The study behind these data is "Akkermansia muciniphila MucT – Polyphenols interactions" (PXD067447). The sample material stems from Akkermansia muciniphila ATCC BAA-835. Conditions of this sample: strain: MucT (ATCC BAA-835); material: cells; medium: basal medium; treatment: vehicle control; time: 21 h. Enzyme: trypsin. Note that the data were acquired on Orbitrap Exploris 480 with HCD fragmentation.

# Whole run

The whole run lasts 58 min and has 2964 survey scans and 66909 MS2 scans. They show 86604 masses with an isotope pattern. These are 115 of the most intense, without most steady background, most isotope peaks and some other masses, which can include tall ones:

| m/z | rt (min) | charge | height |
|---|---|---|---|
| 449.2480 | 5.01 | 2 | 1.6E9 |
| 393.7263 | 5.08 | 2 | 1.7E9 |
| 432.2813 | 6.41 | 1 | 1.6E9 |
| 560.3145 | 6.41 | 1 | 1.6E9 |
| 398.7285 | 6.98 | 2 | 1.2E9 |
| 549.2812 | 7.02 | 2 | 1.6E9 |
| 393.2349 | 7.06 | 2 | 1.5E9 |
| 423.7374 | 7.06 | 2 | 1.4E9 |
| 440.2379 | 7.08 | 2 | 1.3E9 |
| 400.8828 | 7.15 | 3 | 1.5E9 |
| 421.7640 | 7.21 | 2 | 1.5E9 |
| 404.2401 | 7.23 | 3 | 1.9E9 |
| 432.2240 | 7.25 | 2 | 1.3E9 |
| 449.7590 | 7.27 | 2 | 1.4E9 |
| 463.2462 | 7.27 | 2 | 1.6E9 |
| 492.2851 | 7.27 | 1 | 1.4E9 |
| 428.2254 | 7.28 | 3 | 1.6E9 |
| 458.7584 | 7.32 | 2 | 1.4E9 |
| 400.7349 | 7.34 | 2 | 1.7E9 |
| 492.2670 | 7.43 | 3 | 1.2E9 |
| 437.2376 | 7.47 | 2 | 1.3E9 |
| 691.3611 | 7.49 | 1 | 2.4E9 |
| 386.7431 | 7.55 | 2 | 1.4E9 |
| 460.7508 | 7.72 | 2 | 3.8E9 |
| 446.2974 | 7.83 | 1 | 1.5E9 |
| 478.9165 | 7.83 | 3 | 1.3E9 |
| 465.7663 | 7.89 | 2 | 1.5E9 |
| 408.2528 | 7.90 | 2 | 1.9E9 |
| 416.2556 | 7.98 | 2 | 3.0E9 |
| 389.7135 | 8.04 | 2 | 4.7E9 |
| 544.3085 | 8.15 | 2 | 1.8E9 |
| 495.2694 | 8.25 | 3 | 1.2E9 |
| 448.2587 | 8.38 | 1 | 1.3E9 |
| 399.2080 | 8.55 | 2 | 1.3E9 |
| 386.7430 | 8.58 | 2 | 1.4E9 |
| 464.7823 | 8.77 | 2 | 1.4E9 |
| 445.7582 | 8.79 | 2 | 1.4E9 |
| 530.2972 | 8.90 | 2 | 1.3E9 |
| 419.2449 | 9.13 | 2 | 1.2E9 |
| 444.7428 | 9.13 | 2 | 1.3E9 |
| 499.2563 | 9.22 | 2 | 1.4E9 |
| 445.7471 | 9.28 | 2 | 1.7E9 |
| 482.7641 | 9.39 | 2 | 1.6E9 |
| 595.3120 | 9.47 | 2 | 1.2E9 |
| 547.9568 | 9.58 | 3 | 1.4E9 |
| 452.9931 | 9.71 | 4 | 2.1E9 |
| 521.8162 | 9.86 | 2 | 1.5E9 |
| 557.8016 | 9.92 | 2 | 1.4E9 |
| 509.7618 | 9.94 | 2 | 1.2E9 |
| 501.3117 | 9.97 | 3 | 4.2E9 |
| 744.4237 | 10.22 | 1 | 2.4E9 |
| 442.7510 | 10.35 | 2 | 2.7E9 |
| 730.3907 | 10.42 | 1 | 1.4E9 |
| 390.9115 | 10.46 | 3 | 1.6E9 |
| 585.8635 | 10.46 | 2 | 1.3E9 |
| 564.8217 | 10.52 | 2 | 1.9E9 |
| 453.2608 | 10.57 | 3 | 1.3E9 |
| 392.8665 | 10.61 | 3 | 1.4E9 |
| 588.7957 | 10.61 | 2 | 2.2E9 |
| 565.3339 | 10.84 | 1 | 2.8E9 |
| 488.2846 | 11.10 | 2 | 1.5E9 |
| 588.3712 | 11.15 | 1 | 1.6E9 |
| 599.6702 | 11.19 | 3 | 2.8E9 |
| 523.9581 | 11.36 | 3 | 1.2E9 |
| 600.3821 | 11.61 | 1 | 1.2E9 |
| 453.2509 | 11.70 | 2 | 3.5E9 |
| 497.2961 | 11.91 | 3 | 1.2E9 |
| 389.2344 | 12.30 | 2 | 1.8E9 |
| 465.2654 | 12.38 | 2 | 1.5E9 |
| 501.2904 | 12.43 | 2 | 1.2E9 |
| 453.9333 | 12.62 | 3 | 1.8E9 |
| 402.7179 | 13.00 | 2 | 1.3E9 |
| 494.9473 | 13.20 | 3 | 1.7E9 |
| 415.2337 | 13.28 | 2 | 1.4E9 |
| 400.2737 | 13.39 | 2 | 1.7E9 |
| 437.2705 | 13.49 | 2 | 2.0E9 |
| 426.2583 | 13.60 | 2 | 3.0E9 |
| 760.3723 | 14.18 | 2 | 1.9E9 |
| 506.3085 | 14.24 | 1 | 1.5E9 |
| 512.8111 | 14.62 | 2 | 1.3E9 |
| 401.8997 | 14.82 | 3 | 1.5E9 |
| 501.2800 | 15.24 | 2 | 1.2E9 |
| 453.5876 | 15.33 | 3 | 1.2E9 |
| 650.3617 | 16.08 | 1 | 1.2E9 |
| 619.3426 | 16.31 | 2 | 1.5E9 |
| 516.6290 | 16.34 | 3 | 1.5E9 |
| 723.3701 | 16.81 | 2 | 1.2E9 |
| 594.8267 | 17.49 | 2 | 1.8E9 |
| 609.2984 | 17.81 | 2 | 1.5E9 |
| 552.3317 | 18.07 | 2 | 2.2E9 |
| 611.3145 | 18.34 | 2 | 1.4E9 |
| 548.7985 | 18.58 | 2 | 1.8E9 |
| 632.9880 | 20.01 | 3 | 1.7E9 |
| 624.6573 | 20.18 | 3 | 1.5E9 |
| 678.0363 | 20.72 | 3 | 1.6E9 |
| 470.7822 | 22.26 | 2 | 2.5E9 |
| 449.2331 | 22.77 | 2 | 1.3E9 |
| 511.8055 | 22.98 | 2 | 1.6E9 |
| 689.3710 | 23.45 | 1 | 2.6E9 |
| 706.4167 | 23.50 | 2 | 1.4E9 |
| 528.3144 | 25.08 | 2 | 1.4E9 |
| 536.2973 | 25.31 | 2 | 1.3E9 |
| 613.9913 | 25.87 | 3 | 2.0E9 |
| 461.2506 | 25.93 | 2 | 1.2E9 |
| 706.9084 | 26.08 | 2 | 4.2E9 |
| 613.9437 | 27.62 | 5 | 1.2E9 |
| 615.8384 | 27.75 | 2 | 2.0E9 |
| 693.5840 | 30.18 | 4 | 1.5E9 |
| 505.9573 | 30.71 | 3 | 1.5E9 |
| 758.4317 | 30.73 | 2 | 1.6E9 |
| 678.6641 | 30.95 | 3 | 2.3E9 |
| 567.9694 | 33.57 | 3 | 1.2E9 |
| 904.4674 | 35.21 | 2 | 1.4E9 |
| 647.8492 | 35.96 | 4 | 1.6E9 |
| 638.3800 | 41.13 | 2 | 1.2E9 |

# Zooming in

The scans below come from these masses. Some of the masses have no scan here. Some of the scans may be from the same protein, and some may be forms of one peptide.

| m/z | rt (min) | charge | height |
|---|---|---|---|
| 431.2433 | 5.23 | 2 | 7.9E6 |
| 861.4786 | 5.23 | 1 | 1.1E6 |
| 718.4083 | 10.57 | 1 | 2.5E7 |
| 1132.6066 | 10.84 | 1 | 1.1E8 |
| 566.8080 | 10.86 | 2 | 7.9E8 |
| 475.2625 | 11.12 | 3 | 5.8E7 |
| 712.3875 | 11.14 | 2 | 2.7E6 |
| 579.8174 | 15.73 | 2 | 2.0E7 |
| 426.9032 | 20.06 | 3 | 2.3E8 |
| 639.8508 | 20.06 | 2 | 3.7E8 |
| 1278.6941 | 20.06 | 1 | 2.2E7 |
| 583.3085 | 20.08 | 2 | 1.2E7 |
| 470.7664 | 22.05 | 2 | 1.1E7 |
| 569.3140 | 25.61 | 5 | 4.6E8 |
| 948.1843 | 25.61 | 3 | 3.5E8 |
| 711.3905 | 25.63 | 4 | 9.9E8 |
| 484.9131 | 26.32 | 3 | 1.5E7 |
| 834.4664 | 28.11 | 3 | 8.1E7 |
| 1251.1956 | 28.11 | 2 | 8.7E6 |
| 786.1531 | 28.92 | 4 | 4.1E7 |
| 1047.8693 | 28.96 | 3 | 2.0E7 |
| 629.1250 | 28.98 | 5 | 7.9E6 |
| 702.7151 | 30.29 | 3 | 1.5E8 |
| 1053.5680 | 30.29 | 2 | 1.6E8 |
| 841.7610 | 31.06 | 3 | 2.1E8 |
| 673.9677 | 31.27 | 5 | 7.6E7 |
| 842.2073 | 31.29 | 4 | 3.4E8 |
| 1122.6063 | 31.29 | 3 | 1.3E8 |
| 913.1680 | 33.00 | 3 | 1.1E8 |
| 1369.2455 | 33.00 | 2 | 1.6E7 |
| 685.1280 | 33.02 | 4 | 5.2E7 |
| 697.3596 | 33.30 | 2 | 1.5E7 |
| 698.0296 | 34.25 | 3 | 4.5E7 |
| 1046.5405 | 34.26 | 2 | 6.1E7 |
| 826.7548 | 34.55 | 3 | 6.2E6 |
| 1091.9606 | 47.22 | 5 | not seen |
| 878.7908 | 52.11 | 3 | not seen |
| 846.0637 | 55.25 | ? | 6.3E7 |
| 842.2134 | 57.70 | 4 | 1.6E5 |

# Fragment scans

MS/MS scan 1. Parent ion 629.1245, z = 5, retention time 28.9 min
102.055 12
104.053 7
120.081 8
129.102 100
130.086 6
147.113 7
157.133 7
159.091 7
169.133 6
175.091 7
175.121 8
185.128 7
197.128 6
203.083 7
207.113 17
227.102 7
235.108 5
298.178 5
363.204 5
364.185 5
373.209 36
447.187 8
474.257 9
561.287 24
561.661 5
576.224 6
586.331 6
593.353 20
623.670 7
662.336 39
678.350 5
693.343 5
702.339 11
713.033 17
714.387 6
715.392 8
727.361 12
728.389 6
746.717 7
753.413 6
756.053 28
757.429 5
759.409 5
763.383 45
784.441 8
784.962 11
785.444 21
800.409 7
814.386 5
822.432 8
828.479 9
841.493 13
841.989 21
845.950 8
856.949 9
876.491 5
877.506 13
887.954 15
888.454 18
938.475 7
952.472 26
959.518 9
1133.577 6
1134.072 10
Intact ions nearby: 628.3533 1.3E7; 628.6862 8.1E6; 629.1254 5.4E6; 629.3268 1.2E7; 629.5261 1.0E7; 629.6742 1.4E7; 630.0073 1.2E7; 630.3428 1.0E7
Putative IDs: {"SFKPVTPSNRYKVWPSFDEITTSTPEK": "probable"}
Protein: Large ribosomal subunit protein uL2 (rplB, B2UMT7)
Identified fragments:
147.11 y1 +K
373.21 y3 +PE
474.26 y4 +T
561.29 y5 +S
662.34 y6 +T
763.38 y7 +T
235.11 b2 +SF
363.20 b3 +K
757.43 b7
845.95 b14 2+
713.03 b18 3+
1133.58 b19 2+ +E
756.05 b19 3+
129.10 y1-H2O
130.09 y1-NH3
207.11 a2
298.18 PVT internal
447.19 PSFD internal
102.06 Imm-E
120.08 Imm-F
159.09 Imm-W
1134.07 b19 2+ isotope

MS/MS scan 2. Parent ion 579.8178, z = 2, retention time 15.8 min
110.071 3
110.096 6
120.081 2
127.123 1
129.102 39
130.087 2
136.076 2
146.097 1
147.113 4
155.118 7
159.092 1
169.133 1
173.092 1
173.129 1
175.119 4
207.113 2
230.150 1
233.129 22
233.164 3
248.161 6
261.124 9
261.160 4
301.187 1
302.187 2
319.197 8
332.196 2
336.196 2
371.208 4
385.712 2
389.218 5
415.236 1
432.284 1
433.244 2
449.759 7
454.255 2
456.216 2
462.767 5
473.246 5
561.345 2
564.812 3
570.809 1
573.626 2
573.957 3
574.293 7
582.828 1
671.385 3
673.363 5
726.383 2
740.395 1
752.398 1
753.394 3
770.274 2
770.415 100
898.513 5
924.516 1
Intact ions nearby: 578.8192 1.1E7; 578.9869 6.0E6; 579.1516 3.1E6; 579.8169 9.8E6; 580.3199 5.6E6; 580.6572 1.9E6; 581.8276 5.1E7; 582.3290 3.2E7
Putative IDs: {"[Delta:H(2)C(2)]-SFKPVTPSNR": "favoured"}
Protein: Large ribosomal subunit protein uL2 (rplB, B2UMT7), if the peptide is right
Identified fragments:
175.12 y1 +R
473.25 y4 +PSN
574.29 y5 +T
673.36 y6 +V
770.42 y7 +P
385.71 y7 2+
898.51 y8 +K
449.76 y8 2+
261.12 b2 +[Delta:H(2)C(2)]-SF
389.22 b3 +K
456.22 y4-NH3
752.40 y7-H2O
753.39 y7-NH3
371.21 b3-H2O
233.13 a2
570.81 prec-H2O 2+
120.08 Imm-F

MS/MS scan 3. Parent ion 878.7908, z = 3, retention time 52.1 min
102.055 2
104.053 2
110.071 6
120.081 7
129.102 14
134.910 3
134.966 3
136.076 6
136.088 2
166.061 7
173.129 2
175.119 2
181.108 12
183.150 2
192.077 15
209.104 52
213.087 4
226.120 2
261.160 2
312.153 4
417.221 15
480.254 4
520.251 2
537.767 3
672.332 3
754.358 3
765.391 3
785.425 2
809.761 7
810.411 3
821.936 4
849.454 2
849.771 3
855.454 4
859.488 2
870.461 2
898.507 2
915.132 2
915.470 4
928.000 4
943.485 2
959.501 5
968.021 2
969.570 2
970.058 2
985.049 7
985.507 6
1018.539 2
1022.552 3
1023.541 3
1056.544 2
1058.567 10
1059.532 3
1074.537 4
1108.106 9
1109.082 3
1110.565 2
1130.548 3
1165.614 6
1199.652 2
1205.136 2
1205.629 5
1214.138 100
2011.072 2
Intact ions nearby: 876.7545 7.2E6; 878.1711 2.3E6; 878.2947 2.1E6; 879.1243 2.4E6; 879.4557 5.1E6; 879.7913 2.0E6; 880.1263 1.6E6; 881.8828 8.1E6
Putative IDs: none found

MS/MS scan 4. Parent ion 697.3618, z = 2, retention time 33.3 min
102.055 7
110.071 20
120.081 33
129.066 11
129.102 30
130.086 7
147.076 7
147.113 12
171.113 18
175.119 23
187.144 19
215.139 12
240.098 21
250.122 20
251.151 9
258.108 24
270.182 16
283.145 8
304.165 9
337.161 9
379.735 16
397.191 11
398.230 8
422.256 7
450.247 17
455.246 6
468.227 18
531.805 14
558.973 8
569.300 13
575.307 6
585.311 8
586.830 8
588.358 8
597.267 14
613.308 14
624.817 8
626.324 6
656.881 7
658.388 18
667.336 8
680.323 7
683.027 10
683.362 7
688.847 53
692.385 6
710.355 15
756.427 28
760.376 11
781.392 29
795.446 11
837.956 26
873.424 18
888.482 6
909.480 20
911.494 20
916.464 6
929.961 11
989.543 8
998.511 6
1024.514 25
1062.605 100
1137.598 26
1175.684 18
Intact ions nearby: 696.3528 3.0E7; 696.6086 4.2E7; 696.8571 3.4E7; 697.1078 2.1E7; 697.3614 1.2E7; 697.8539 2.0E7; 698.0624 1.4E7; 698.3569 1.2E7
Putative IDs: none found
Part of the spectrum fits: IGVFYGAAHLPGLHGALLER/3 at m/z 697.73, with b2 171.11, y1 175.12, b3 270.18, y6 658.39, y7 795.45, b9 916.46, y10 1062.61, y11 1175.68

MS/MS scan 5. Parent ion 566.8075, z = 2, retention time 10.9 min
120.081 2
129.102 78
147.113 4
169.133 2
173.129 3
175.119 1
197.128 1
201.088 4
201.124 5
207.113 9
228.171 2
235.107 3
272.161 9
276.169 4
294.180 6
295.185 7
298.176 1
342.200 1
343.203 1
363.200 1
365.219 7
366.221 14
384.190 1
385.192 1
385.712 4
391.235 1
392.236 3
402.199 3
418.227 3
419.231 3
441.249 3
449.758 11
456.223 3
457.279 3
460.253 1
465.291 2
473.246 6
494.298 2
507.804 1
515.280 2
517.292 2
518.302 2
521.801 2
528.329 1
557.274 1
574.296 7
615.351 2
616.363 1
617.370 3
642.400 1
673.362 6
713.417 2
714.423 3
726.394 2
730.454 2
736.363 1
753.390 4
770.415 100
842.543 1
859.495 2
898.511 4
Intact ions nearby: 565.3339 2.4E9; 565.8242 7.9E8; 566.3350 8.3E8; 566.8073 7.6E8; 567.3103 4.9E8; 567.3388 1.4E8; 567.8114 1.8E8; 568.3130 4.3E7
Putative IDs: {"SFKPVTPSNR": "secure"}
Protein: Large ribosomal subunit protein uL2 (rplB, B2UMT7)
Identified fragments:
175.12 y1 +R
473.25 y4 +PSN
574.30 y5 +T
673.36 y6 +V
770.42 y7 +P
385.71 y7 2+
898.51 y8 +K
449.76 y8 2+
235.11 b2 +SF
363.20 b3 +K
460.25 b4 +P
456.22 y4-NH3
557.27 y5-NH3
753.39 y7-NH3
441.25 y8-NH3 2+
207.11 a2
169.13 PV-CO internal
173.13 VT-CO internal
197.13 PV internal
201.12 VT internal
276.17 FK internal
298.18 PVT internal
120.08 Imm-F
Probably mixed in: SGKEIVVKAEA/2 at m/z 565.83, with b4 402.20, y4 418.23, b5 515.28, y6 616.36, b7 713.42

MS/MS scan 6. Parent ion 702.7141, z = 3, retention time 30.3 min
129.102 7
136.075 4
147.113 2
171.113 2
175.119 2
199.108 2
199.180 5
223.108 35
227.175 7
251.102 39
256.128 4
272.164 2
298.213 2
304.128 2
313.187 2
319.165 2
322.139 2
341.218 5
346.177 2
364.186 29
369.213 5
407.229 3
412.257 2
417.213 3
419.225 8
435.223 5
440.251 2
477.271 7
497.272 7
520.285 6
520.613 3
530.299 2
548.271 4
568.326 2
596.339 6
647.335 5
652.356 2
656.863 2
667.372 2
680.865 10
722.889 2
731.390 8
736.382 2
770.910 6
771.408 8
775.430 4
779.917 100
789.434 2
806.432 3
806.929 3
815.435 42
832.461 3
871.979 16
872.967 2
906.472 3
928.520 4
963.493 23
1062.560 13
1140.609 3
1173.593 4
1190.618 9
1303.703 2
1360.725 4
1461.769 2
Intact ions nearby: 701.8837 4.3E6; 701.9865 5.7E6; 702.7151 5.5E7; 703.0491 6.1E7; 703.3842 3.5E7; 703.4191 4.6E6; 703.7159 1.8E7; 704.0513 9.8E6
Putative IDs: {"SYILAPTGLQVGMKVESGQK": "secure"}
Protein: Large ribosomal subunit protein uL2 (rplB, B2UMT7)
Identified fragments:
147.11 y1 +K
419.23 y4 +SGQ
548.27 y5 +E
647.34 y6 +V
775.43 y7 +K
906.47 y8 +M
963.49 y9 +G
1062.56 y10 +V
1190.62 y11 +Q
1303.70 y12 +L
652.36 y12 2+
1360.73 y13 +G
680.87 y13 2+
1461.77 y14 +T
731.39 y14 2+
779.92 y15 2+ +P
815.44 y16 2+ +A
871.98 y17 2+ +L
928.52 y18 2+ +I
251.10 b2 +SY
364.19 b3 +I
477.27 b4 +L
129.10 y1-H2O
1173.59 y11-NH3
770.91 y15-H2O 2+
771.41 y15-NH3 2+
806.43 y16-H2O 2+
806.93 y16-NH3 2+
346.18 b3-H2O
530.30 b5-H2O
223.11 a2
171.11 GL internal
199.11 PT internal
199.18 IL-CO internal
227.18 IL internal
256.13 PTG internal
298.21 ILA internal
341.22 LQV internal
369.21 PTGL internal
497.27 PTGLQ internal
596.34 PTGLQV internal
136.08 Imm-Y

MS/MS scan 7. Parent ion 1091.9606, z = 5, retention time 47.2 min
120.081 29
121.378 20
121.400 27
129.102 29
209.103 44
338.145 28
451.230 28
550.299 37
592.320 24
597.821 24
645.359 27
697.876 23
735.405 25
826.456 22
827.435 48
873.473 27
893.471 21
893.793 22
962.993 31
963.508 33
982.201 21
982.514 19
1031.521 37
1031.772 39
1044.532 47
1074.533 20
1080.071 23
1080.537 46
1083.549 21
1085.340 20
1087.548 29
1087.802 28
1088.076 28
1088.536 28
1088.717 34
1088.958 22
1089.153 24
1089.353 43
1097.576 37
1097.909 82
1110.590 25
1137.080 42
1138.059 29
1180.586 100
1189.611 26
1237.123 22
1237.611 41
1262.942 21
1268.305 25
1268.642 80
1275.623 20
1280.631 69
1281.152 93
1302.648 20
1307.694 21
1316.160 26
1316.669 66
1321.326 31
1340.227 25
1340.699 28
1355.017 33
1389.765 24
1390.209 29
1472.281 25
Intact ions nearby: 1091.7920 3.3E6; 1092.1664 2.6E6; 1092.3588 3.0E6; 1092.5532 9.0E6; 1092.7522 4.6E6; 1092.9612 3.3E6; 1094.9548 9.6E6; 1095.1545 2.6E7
Putative IDs: unidentified

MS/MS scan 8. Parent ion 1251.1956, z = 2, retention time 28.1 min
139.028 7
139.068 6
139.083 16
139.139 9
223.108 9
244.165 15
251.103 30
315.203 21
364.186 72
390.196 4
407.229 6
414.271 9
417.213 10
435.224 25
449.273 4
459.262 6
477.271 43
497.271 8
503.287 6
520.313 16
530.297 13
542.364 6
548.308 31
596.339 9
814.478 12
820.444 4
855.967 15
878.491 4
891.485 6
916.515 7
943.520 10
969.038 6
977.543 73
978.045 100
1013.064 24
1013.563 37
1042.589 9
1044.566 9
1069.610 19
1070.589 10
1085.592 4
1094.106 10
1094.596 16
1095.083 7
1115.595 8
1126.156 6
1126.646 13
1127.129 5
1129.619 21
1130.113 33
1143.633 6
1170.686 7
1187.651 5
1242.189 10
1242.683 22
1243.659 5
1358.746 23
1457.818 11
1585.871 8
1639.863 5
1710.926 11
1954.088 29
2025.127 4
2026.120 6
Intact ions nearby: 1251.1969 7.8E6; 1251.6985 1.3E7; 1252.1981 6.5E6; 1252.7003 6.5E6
Relative to scan 6, the neutral mass is about 395.26 Da heavier. The peaks in common include scan 6's b2, b3 and b4. Shifted by that mass: that scan's y1 to 542.36 (y5 here), y4 to 814.48 (y8 here), y5 to 943.52 (y9 here), y6 to 1042.59 (y10 here), y7 to 1170.69 (y11 here).
Putative IDs: {"SYILAPTGLQVGMKVESGQKVAPK": "secure"}
Protein: Large ribosomal subunit protein uL2 (rplB, B2UMT7)
Identified fragments:
244.17 y2 +PK
315.20 y3 +A
414.27 y4 +V
542.36 y5 +K
814.48 y8 +SGQ
943.52 y9 +E
1042.59 y10 +V
1170.69 y11 +K
1358.75 y13 +GM
1457.82 y14 +V
1585.87 y15 +Q
878.49 y17 2+ +GL
1954.09 y19 +PT
977.54 y19 2+
2025.13 y20 +A
1013.06 y20 2+
1069.61 y21 2+ +L
1126.16 y22 2+ +I
251.10 b2 +SY
364.19 b3 +I
477.27 b4 +L
548.31 b5 +A
916.52 b9
1044.57 b10 +Q
1143.63 b11 +V
1094.11 b21 2+
1129.62 b22 2+ +A
969.04 y19-NH3 2+
459.26 b4-H2O
530.30 b5-H2O
1085.59 b21-NH3 2+
223.11 a2
449.27 a4
520.31 a5
1242.19 prec-H2O 2+
1242.68 prec-NH3 2+
497.27 PTGLQ internal
596.34 PTGLQV internal
978.05 y19 2+ isotope
1013.56 y20 2+ isotope
1130.11 b22 2+ isotope
2026.12 y20 isotope

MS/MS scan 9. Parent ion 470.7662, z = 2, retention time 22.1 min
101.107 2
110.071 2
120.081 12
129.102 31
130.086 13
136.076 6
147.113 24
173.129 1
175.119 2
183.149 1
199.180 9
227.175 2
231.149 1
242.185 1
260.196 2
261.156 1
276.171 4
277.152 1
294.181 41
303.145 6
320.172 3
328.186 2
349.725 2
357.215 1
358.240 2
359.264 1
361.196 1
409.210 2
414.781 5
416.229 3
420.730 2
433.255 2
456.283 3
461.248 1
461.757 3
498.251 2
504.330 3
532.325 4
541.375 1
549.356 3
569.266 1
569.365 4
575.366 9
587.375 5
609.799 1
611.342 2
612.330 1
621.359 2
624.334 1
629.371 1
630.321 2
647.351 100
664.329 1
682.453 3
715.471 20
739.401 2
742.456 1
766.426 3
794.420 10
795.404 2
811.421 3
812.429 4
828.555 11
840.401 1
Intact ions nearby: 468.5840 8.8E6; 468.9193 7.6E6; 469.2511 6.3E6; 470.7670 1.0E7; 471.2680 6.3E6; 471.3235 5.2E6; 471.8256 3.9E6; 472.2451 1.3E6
Putative IDs: {"YRLVDFK": "secure"}
Protein: Large ribosomal subunit protein uL2 (rplB, B2UMT7)
Identified fragments:
147.11 y1 +K
294.18 y2 +F
409.21 y3 +D
621.36 y5 +LV
320.17 b2 +YR
433.26 b3 +L
532.33 b4 +V
647.35 b5 +D
794.42 b6 +F
129.10 y1-H2O
130.09 y1-NH3
276.17 y2-H2O
277.15 y2-NH3
303.15 b2-NH3
416.23 b3-NH3
630.32 b5-NH3
504.33 a4
766.43 a6
461.76 prec-H2O 2+
328.19 LVD internal
101.11 Imm-K
120.08 Imm-F
136.08 Imm-Y
Probably mixed in: ILKDLVLK/2 at m/z 471.32, with b2 227.18, y2 260.20, y3 359.26, y5 587.38, b6 682.45, y6 715.47, y7 828.56

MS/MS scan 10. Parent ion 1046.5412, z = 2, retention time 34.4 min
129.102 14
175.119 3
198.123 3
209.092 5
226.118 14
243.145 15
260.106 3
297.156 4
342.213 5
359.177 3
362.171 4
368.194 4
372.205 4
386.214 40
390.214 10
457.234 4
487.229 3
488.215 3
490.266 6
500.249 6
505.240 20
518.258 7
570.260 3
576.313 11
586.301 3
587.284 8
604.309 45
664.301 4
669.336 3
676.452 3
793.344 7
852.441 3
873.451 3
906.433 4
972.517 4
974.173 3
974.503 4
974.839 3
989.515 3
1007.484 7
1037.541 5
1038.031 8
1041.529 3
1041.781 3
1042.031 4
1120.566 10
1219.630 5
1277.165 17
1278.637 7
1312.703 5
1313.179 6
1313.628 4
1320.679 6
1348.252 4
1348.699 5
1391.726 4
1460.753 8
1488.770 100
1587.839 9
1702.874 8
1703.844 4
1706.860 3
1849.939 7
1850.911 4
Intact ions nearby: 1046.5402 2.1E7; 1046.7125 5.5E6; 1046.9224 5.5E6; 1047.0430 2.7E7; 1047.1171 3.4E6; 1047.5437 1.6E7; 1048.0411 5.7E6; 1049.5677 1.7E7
Putative IDs: {"NKFDVPATVLTIEYDPNR": "secure"}
Protein: Large ribosomal subunit protein uL2 (rplB, B2UMT7)
Identified fragments:
175.12 y1 +R
386.21 y3 +PN
664.30 y5 +YD
793.34 y6 +E
906.43 y7 +I
1007.48 y8 +T
1120.57 y9 +L
1219.63 y10 +V
1320.68 y11 +T
1391.73 y12 +A
1488.77 y13 +P
1587.84 y14 +V
1702.87 y15 +D
1849.94 y16 +F
989.52 y17 2+ +K
243.15 b2 +NK
390.21 b3 +F
505.24 b4 +D
604.31 b5 +V
873.45 b8 +PAT
972.52 b9 +V
1706.86 b15
226.12 b2-NH3
372.21 b3-H2O
487.23 b4-H2O
488.22 b4-NH3
586.30 b5-H2O
587.28 b5-NH3
576.31 a5
1037.54 prec-H2O 2+
1038.03 prec-NH3 2+
362.17 FDV internal
490.27 KFDV internal

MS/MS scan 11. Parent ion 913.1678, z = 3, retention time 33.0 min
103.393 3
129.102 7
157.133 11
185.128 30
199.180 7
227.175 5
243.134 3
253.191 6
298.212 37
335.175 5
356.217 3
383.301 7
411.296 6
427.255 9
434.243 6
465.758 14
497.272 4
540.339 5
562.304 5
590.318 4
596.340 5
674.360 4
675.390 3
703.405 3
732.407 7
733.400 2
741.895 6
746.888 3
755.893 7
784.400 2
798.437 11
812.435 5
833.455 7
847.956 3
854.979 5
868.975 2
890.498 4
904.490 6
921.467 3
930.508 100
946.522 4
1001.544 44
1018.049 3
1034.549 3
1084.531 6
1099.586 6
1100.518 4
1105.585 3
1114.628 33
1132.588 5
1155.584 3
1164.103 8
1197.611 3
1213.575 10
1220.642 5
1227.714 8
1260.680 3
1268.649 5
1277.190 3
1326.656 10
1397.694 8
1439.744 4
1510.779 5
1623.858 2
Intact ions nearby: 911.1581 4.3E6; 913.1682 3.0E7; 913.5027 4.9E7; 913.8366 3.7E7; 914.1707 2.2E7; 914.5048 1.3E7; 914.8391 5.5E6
Putative IDs: {"IALIEYKDGEKSYILAPTGLQVGMK": "secure"}
Protein: Large ribosomal subunit protein uL2 (rplB, B2UMT7)
Identified fragments:
335.18 y3 +GMK
434.24 y4 +V
562.30 y5 +Q
675.39 y6 +L
732.41 y7 +G
833.46 y8 +T
930.51 y9 +P
465.76 y9 2+
1001.54 y10 +A
1114.63 y11 +L
1227.71 y12 +I
1018.05 y19 2+
1099.59 y20 2+ +Y
1164.10 y21 2+ +E
1220.64 y22 2+ +I
1277.19 y23 2+ +L
185.13 b2 +IA
298.21 b3 +L
411.30 b4 +I
540.34 b5 +E
703.41 b6 +Y
946.52 b8 +KD
1132.59 b10 +GE
1260.68 b11 +K
674.36 b12 2+ +S
1510.78 b13 +Y
755.89 b13 2+
1623.86 b14 +I
812.44 b14 2+
868.98 b15 2+ +L
904.49 b16 2+ +A
129.10 y1-H2O
1155.58 y21-NH3 2+
746.89 b13-H2O 2+
157.13 a2
383.30 a4
199.18 LI-CO internal
227.18 LI internal
243.13 IE internal
356.22 LIE internal
427.26 ALIE internal
497.27 PTGLQ internal
596.34 PTGLQV internal

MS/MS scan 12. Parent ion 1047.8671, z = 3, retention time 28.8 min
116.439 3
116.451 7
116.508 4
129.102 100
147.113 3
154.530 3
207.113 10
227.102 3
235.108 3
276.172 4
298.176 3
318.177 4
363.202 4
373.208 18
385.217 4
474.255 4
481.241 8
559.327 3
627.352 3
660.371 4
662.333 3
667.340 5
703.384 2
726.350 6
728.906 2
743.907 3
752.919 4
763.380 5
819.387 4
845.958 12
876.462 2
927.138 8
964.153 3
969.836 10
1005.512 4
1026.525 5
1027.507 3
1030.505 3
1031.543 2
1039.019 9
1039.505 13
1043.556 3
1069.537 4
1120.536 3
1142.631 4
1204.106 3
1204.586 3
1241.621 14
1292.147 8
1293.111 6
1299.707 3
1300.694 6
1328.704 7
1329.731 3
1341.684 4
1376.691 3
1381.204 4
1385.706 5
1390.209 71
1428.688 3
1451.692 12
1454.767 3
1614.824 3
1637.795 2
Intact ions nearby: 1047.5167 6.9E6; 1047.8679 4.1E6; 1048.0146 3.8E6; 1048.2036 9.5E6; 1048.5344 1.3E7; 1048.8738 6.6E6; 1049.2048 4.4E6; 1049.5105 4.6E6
The same neutral mass as scan 1, in a different charge state and at about the same time. Recurring here: scan 1's b2, b3, b14 2+, y1, y3, y4, y6 and y7.
Putative IDs: {"SFKPVTPSNRYKVWPSFDEITTSTPEK": "secure"}
Protein: Large ribosomal subunit protein uL2 (rplB, B2UMT7)
Identified fragments:
147.11 y1 +K
373.21 y3 +PE
474.26 y4 +T
662.33 y6 +TS
763.38 y7 +T
876.46 y8 +I
1005.51 y9 +E
1120.54 y10 +D
1451.69 y13 +PSF
726.35 y13 2+
1637.80 y14 +W
819.39 y14 2+
1241.62 y21 2+
1292.15 y22 2+ +T
1341.68 y23 2+ +V
1390.21 y24 2+ +P
927.14 y24 3+
969.84 y25 3+ +K
235.11 b2 +SF
363.20 b3 +K
559.33 b5 +PV
660.37 b6 +T
703.38 b12 2+
752.92 b13 2+ +V
845.96 b14 2+ +W
129.10 y1-H2O
1381.20 y24-H2O 2+
743.91 b13-H2O 2+
1376.69 b24-NH3 2+
207.11 a2
227.10 PE internal
276.17 FK internal
298.18 PVT internal
Probably mixed in: RLDLEGNEVCQGISVYGNK/2 at m/z 1047.52, with y3 318.18, b3 385.22, y4 481.24, y6 667.34, b9 1026.53

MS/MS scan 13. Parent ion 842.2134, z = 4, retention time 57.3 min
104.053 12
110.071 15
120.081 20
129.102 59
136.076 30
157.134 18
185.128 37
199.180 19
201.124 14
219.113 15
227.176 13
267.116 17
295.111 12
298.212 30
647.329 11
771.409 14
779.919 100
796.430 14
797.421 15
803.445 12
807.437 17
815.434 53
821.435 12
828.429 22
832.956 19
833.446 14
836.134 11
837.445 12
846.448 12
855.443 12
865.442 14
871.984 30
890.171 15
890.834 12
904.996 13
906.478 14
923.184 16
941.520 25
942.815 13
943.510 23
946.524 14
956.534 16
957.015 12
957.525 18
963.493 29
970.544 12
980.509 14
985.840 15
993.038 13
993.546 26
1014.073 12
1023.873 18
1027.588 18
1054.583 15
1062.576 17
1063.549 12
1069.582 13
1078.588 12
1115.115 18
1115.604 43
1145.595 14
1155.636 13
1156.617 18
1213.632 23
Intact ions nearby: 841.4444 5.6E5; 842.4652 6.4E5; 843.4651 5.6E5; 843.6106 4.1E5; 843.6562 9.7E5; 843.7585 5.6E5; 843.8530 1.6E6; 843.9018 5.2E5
Relative to scan 11, the neutral mass is about 628.34 Da heavier. The peaks in common include that scan's b2, b3 and b8. Moved by the same mass, divided by the ion's charge: scan 11's y4 to 1062.58 (y10 here), y9 2+ to 779.92 (y15 2+ here).
Putative IDs: {"IALIEYKDGEKSYILAPTGLQVGMKVESGQK": "probable"}
Protein: Large ribosomal subunit protein uL2 (rplB, B2UMT7)
Identified fragments:
647.33 y6
906.48 y8 +MK
963.49 y9 +G
1062.58 y10 +V
779.92 y15 2+
815.43 y16 2+ +A
871.98 y17 2+ +L
807.44 y23 3+
942.82 y26 3+ +YKD
985.84 y27 3+ +E
185.13 b2 +IA
298.21 b3 +L
946.52 b8
129.10 y1-H2O
771.41 y15-NH3 2+
803.45 b14-H2O 2+
157.13 a2
104.05 Imm-M
136.08 Imm-Y

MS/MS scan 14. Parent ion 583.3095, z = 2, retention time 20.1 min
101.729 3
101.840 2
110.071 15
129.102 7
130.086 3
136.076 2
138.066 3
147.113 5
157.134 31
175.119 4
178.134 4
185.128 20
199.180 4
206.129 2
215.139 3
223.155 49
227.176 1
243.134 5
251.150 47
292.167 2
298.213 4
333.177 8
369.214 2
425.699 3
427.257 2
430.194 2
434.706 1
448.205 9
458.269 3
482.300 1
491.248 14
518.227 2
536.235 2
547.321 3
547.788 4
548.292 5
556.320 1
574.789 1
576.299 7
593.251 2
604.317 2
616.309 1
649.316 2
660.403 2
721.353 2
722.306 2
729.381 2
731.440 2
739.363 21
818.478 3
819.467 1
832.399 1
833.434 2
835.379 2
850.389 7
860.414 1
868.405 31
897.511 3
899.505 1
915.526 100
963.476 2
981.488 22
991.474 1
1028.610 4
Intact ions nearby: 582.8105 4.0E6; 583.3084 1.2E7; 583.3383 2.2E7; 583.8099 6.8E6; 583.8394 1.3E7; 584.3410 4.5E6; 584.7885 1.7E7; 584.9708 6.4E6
Putative IDs: {"ALIEYKDGEK": "secure"}
Protein: Large ribosomal subunit protein uL2 (rplB, B2UMT7)
Identified fragments:
147.11 y1 +K
333.18 y3 +GE
448.21 y4 +D
576.30 y5 +K
739.36 y6 +Y
868.41 y7 +E
434.71 y7 2+
981.49 y8 +I
491.25 y8 2+
547.79 y9 2+ +L
185.13 b2 +AL
298.21 b3 +I
427.26 b4 +E
833.43 b7 +YKD
129.10 y1-H2O
130.09 y1-NH3
430.19 y4-H2O
721.35 y6-H2O
850.39 y7-H2O
425.70 y7-H2O 2+
963.48 y8-H2O
157.13 a2
536.24 EYKD internal
136.08 Imm-Y
548.29 y9 2+ isotope

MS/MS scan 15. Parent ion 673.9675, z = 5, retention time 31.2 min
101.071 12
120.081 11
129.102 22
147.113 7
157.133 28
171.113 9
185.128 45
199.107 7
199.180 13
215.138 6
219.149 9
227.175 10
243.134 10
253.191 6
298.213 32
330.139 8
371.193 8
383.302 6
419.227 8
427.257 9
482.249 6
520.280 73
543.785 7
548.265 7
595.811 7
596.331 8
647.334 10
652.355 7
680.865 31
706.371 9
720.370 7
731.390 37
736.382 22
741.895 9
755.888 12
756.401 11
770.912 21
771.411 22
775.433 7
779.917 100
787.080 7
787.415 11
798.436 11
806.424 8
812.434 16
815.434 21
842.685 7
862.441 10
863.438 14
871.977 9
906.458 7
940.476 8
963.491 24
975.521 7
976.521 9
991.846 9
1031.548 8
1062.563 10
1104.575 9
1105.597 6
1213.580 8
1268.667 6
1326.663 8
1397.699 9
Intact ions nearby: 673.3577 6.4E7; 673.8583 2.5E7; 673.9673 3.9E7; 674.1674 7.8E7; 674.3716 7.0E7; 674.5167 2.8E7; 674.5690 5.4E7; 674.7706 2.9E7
Same neutral mass as scan 13, in a different charge state, but 26 min earlier. Shared peaks include that scan's b2, b3, y6, y9, y10, y15 2+, y16 2+ and y17 2+.
Putative IDs: {"IALIEYKDGEKSYILAPTGLQVGMKVESGQK": "secure"}
Protein: Large ribosomal subunit protein uL2 (rplB, B2UMT7)
Identified fragments:
147.11 y1 +K
419.23 y4 +SGQ
548.27 y5 +E
647.33 y6 +V
775.43 y7 +K
963.49 y9 +GM
482.25 y9 2+
1062.56 y10 +V
595.81 y11 2+ +Q
652.36 y12 2+ +L
680.87 y13 2+ +G
731.39 y14 2+ +T
779.92 y15 2+ +P
520.28 y15 3+
815.43 y16 2+ +A
871.98 y17 2+ +L
185.13 b2 +IA
298.21 b3 +L
755.89 b13 2+
812.43 b14 2+ +I
129.10 y1-H2O
770.91 y15-H2O 2+
806.42 y16-H2O 2+
157.13 a2
171.11 GL internal
199.11 PT internal
199.18 LI-CO internal
215.14 IE-CO internal
227.18 LI internal
243.13 IE internal
427.26 ALIE internal
101.07 Imm-Q
771.41 y15-H2O 2+ isotope

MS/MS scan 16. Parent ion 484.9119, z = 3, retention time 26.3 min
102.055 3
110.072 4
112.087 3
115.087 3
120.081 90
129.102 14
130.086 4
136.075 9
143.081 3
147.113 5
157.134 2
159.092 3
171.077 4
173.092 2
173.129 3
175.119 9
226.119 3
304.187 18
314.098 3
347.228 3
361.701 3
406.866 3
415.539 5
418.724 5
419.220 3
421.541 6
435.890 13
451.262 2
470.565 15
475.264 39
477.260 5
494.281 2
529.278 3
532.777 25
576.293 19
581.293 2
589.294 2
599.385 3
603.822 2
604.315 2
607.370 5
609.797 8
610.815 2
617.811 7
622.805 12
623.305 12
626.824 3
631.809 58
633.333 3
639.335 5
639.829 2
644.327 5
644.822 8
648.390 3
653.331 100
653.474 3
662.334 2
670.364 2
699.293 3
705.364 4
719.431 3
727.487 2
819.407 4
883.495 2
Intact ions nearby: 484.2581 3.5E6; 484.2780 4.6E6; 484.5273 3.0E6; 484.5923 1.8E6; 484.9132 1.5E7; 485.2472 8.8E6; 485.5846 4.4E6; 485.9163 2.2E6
Putative IDs: unknown

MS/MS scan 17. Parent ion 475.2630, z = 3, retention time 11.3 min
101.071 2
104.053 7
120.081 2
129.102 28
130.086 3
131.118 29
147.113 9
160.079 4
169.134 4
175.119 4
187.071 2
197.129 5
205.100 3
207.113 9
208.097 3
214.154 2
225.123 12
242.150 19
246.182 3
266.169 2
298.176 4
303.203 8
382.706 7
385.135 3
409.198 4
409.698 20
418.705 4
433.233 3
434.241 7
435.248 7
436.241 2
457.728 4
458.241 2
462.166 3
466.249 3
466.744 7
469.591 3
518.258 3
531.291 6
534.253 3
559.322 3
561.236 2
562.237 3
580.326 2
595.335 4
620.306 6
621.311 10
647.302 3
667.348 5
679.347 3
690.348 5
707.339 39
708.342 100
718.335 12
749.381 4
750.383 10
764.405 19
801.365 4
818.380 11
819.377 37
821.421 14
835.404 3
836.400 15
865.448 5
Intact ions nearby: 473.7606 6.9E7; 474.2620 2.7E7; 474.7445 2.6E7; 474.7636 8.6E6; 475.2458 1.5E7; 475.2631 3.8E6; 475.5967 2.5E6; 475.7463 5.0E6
Compared with scan 5, this peptide measures about 291.17 Da heavier. Moved by the same mass, divided by the ion's charge: that scan's y4 to 764.41 (y6 here), y5 to 865.45 (y7 here), y7 2+ to 531.29 (y9 2+ here), y8 2+ to 595.34 (y10 2+ here).
Putative IDs: {"SFKPVTPSNRYK": "probable"}
Protein: Large ribosomal subunit protein uL2 (rplB, B2UMT7)
Identified fragments:
147.11 y1 +K
580.33 y4 +NRY
667.35 y5 +S
764.41 y6 +P
382.71 y6 2+
865.45 y7 +T
433.23 y7 2+
531.29 y9 2+ +PV
595.34 y10 2+ +K
559.32 b5
129.10 y1-H2O
130.09 y1-NH3
207.11 a2
469.59 prec-NH3 3+
120.08 Imm-F
Probably mixed in: LQSGEMGVK/2 at m/z 474.74, with b2 242.15, y2 246.18, y3 303.20, y4 434.24, y6 620.31, y7 707.34

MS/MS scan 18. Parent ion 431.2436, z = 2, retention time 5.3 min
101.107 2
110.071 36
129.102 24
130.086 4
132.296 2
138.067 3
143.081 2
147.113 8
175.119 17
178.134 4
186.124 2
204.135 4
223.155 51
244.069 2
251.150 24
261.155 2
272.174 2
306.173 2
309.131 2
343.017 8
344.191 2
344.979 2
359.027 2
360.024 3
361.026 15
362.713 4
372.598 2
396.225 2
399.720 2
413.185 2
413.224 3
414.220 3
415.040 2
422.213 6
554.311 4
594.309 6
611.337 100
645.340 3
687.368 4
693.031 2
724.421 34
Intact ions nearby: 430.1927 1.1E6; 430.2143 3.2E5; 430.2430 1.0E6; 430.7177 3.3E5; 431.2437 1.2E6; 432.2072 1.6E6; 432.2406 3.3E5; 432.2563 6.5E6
Putative IDs: {"HIGGGHKR": "secure"}
Protein: Large ribosomal subunit protein uL2 (rplB, B2UMT7)
Identified fragments:
175.12 y1 +R
554.31 y5
611.34 y6 +G
306.17 y6 2+
724.42 y7 +I
362.71 y7 2+
251.15 b2 +HI
422.21 b5 +GGG
687.37 b7 +HK
344.19 b7 2+
594.31 y6-NH3
223.16 a2
309.13 GGGH internal
101.11 Imm-K
110.07 Imm-H

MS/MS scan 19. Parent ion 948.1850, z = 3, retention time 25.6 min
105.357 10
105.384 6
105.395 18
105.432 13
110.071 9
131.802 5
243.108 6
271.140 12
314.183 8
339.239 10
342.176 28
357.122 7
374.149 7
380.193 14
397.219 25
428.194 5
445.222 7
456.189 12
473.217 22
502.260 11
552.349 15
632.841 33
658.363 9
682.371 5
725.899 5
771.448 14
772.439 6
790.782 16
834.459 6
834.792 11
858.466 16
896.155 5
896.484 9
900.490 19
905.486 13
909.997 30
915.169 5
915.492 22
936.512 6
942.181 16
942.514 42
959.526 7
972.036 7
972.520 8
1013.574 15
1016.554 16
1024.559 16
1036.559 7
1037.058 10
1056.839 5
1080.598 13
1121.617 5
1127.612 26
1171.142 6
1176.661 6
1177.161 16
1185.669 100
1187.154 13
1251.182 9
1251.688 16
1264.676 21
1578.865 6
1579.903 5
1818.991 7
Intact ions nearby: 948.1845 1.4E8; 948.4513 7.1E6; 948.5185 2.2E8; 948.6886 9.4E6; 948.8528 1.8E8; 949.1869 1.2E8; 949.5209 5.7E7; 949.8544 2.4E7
Putative IDs: {"VGNAMPLKNVPLGTSVHNIEIRPGSGGK": "secure"}
Protein: Large ribosomal subunit protein uL2 (rplB, B2UMT7)
Identified fragments:
502.26 y6
658.36 y7 +R
771.45 y8 +I
900.49 y9 +E
1013.57 y10 +I
1127.61 y11 +N
1264.68 y12 +H
632.84 y12 2+
682.37 y13 2+ +V
725.90 y14 2+ +S
1818.99 y18
910.00 y18 2+
959.53 y19 2+ +V
1016.55 y20 2+ +N
1080.60 y21 2+ +K
1185.67 y23 2+ +PL
1251.18 y24 2+ +M
896.16 y26 3+ +NA
271.14 b3 +VGN
342.18 b4 +A
473.22 b5 +M
1024.56 b10
1121.62 b11 +P
1578.87 b16
858.47 b17 2+ +H
915.49 b18 2+ +N
972.04 b19 2+ +I
1036.56 b20 2+ +E
1171.14 b22 2+ +IR
1176.66 y23-H2O 2+
1177.16 y23-NH3 2+
456.19 b5-NH3
397.22 b8-H2O 2+
314.18 a4
445.22 a5
942.18 prec-H2O 3+
942.51 prec-NH3 3+
243.11 GNA internal
339.24 PLK internal
374.15 GNAM internal
552.35 PLKNV internal
110.07 Imm-H
896.48 y26 3+ isotope
1037.06 b20 2+ isotope
1251.69 y24 2+ isotope

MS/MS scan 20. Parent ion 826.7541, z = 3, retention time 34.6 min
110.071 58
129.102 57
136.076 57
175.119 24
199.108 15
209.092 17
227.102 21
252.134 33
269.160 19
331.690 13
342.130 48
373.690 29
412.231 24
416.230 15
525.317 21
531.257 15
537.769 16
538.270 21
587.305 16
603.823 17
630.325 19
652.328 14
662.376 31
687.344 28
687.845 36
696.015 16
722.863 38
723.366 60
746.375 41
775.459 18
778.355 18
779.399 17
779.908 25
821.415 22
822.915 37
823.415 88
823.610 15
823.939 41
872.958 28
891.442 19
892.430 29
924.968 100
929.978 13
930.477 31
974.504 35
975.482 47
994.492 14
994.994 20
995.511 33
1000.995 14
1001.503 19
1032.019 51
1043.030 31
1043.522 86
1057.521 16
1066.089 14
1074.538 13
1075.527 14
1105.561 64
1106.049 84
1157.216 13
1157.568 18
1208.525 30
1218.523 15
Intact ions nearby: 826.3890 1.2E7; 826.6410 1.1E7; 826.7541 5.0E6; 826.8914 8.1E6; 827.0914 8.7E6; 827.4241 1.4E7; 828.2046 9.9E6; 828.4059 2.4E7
Putative IDs: {"[Delta:H(2)C(2)]-NKFDVPATVLTIEYDPNRTCR": "uncertain"}
Protein: Large ribosomal subunit protein uL2 (rplB, B2UMT7), if the peptide is right
Identified fragments:
175.12 y1 +R
746.38 y6
373.69 y6 2+
924.97 y16 2+
974.50 y17 2+ +V
1032.02 y18 2+ +D
269.16 b2 +[Delta:H(2)C(2)]-NK
416.23 b3 +F
531.26 b4 +D
630.33 b5 +V
252.13 b2-NH3
136.08 Imm-Y

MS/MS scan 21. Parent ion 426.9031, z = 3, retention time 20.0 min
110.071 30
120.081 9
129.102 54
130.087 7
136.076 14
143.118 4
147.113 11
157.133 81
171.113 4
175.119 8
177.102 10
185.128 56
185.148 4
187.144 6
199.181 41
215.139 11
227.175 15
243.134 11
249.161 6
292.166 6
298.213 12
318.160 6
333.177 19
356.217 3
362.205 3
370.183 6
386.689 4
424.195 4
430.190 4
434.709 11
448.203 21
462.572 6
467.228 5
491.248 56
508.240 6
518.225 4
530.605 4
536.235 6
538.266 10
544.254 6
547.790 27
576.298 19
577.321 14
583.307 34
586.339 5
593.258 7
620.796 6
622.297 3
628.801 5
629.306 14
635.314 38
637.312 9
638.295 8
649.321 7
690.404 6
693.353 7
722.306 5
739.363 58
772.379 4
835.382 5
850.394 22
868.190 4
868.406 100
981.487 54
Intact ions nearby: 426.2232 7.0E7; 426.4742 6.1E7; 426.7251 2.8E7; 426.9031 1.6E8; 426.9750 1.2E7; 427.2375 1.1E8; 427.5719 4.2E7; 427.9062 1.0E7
Against scan 14, the neutral mass is about 113.08 Da heavier. The two peak together, so the shorter may have broken off the longer in the ion source. Shared peaks include that scan's y4, y5, y6, y7, y7 2+, y8, y8 2+ and y9 2+. Moved by the same mass: scan 14's b2 to 298.21 (b3 here).
Putative IDs: {"IALIEYKDGEK": "secure"}
Protein: Large ribosomal subunit protein uL2 (rplB, B2UMT7)
Identified fragments:
147.11 y1 +K
333.18 y3 +GE
448.20 y4 +D
576.30 y5 +K
739.36 y6 +Y
370.18 y6 2+
868.41 y7 +E
434.71 y7 2+
981.49 y8 +I
491.25 y8 2+
547.79 y9 2+ +L
583.31 y10 2+ +A
185.13 b2 +IA
298.21 b3 +L
129.10 y1-H2O
130.09 y1-NH3
430.19 y4-H2O
850.39 y7-H2O
157.13 a2
199.18 LI-CO internal
215.14 IE-CO internal
227.18 LI internal
243.13 IE internal
292.17 YK internal
356.22 LIE internal
536.24 EYKD internal
136.08 Imm-Y

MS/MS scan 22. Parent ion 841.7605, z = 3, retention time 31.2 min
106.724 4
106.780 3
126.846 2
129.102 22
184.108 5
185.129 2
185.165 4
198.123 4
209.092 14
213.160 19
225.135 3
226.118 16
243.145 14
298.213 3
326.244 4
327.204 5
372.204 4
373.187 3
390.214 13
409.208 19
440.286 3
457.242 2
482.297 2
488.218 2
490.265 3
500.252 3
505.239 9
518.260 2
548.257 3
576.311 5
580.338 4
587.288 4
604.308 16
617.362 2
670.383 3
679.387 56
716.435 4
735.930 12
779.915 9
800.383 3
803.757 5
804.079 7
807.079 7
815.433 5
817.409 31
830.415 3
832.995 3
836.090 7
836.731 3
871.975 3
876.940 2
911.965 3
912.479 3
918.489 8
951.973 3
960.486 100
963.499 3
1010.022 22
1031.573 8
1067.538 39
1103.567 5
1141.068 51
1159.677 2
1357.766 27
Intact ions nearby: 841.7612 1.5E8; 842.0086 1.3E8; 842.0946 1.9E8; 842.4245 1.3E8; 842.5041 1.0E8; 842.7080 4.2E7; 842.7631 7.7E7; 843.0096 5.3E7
Putative IDs: {"NKFDVPATVLTIEYDPNRTC[Propionamide]R": "outside chance"}
Protein: Large ribosomal subunit protein uL2 (rplB, B2UMT7), if the peptide is right
Identified fragments:
817.41 y6
409.21 y6 2+
548.26 y8 2+ +YD
911.97 y15 2+
960.49 y16 2+ +P
1010.02 y17 2+ +V
1067.54 y18 2+ +D
1141.07 y19 2+ +F
243.15 b2 +NK
390.21 b3 +F
505.24 b4 +D
604.31 b5 +V
800.38 y6-NH3
951.97 y16-NH3 2+
225.14 b2-H2O
226.12 b2-NH3
372.20 b3-H2O
373.19 b3-NH3
488.22 b4-NH3
587.29 b5-NH3
576.31 a5
836.09 prec-NH3 3+
185.17 VL-CO internal
213.16 VL internal
482.30 PATVL internal
490.27 KFDV internal

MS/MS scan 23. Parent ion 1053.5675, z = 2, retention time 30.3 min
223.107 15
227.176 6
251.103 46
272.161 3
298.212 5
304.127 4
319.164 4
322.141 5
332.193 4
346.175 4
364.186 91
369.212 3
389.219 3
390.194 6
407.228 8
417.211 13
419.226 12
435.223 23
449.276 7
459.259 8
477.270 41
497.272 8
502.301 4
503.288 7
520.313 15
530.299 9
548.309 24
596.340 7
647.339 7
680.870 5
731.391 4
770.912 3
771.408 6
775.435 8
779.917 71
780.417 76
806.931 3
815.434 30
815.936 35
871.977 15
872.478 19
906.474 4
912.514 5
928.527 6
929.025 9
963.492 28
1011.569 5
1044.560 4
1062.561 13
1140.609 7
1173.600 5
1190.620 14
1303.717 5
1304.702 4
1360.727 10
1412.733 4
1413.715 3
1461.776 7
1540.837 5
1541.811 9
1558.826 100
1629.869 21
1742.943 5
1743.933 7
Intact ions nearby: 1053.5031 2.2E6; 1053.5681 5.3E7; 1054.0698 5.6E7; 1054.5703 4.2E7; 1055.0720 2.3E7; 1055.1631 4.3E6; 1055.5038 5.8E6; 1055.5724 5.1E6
The same neutral mass as scan 6, at another charge and at about the same time. The peaks in common include that scan's y13, y13 2+, y14, y14 2+, y15 2+, y16 2+, y17 2+ and y18 2+.
Putative IDs: {"SYILAPTGLQVGMKVESGQK": "secure"}
Protein: Large ribosomal subunit protein uL2 (rplB, B2UMT7)
Identified fragments:
332.19 y3 +GQK
419.23 y4 +S
647.34 y6 +VE
775.44 y7 +K
906.47 y8 +M
963.49 y9 +G
1062.56 y10 +V
1190.62 y11 +Q
1303.72 y12 +L
1360.73 y13 +G
680.87 y13 2+
1461.78 y14 +T
731.39 y14 2+
1558.83 y15 +P
779.92 y15 2+
1629.87 y16 +A
815.43 y16 2+
1742.94 y17 +L
871.98 y17 2+
928.53 y18 2+ +I
251.10 b2 +SY
364.19 b3 +I
477.27 b4 +L
548.31 b5 +A
1173.60 y11-NH3
770.91 y15-H2O 2+
806.93 y16-NH3 2+
346.18 b3-H2O
459.26 b4-H2O
530.30 b5-H2O
223.11 a2
449.28 a4
520.31 a5
227.18 IL internal
272.16 TGL internal
298.21 ILA internal
369.21 PTGL internal
497.27 PTGLQ internal
596.34 PTGLQV internal
780.42 y15 2+ isotope
815.94 y16 2+ isotope
872.48 y17 2+ isotope
929.03 y18 2+ isotope
1743.93 y17 isotope

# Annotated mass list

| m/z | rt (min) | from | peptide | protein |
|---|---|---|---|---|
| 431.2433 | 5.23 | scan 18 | HIGGGHKR | rplB |
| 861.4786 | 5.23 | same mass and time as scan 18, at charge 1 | HIGGGHKR | rplB |
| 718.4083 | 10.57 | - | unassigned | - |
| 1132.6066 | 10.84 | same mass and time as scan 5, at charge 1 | SFKPVTPSNR | rplB |
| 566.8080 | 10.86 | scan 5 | SFKPVTPSNR | rplB |
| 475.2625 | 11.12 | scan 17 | SFKPVTPSNRYK | rplB |
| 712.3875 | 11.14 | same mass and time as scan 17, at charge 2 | SFKPVTPSNRYK | rplB |
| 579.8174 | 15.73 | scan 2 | [Delta:H(2)C(2)]-SFKPVTPSNR (uncertain) | rplB, if the peptide is right |
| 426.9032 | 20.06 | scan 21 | IALIEYKDGEK | rplB |
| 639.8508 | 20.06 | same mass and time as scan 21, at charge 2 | IALIEYKDGEK | rplB |
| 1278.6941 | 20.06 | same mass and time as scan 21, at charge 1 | IALIEYKDGEK | rplB |
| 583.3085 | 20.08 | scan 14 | ALIEYKDGEK | rplB |
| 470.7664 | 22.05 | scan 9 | YRLVDFK | rplB |
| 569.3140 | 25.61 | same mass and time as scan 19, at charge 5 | VGNAMPLKNVPLGTSVHNIEIRPGSGGK | rplB |
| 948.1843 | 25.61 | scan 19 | VGNAMPLKNVPLGTSVHNIEIRPGSGGK | rplB |
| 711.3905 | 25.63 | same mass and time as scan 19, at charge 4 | VGNAMPLKNVPLGTSVHNIEIRPGSGGK | rplB |
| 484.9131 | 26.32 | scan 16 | unassigned | - |
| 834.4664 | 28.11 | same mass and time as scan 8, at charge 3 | SYILAPTGLQVGMKVESGQKVAPK | rplB |
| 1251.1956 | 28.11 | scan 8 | SYILAPTGLQVGMKVESGQKVAPK | rplB |
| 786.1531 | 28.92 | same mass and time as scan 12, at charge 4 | SFKPVTPSNRYKVWPSFDEITTSTPEK | rplB |
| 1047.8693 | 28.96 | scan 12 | SFKPVTPSNRYKVWPSFDEITTSTPEK | rplB |
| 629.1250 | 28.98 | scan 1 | SFKPVTPSNRYKVWPSFDEITTSTPEK | rplB |
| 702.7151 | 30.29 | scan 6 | SYILAPTGLQVGMKVESGQK | rplB |
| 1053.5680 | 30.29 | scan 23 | SYILAPTGLQVGMKVESGQK | rplB |
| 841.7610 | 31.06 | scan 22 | NKFDVPATVLTIEYDPNRTC[Propionamide]R (only a guess) | rplB, if the peptide is right |
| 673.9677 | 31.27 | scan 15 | IALIEYKDGEKSYILAPTGLQVGMKVESGQK | rplB |
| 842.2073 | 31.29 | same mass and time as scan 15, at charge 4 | IALIEYKDGEKSYILAPTGLQVGMKVESGQK | rplB |
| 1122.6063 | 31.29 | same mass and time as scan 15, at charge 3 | IALIEYKDGEKSYILAPTGLQVGMKVESGQK | rplB |
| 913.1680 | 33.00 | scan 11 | IALIEYKDGEKSYILAPTGLQVGMK | rplB |
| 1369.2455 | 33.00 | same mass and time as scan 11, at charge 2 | IALIEYKDGEKSYILAPTGLQVGMK | rplB |
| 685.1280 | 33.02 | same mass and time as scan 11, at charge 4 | IALIEYKDGEKSYILAPTGLQVGMK | rplB |
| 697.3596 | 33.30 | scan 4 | unassigned | - |
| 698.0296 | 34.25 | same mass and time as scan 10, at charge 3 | NKFDVPATVLTIEYDPNR | rplB |
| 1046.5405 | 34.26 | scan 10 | NKFDVPATVLTIEYDPNR | rplB |
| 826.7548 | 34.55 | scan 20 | [Delta:H(2)C(2)]-NKFDVPATVLTIEYDPNRTCR (only a guess) | rplB, if the peptide is right |
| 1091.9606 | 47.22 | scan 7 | unassigned | - |
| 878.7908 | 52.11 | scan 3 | unassigned | - |
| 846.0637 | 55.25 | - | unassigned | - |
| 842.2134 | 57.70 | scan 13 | IALIEYKDGEKSYILAPTGLQVGMKVESGQK | rplB |

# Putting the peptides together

- Scans 1, 5, 6, 8, 9, 10, 11, 12, 13, 14, 15, 17, 18, 19, 21 and 23: 13 peptides of Large ribosomal subunit protein uL2 (rplB, B2UMT7). These scans cover residues 5-31, 53-60, 62-68, 70-87 and 91-153 of its 278 residues. Scans 2, 20 and 22 may belong here too.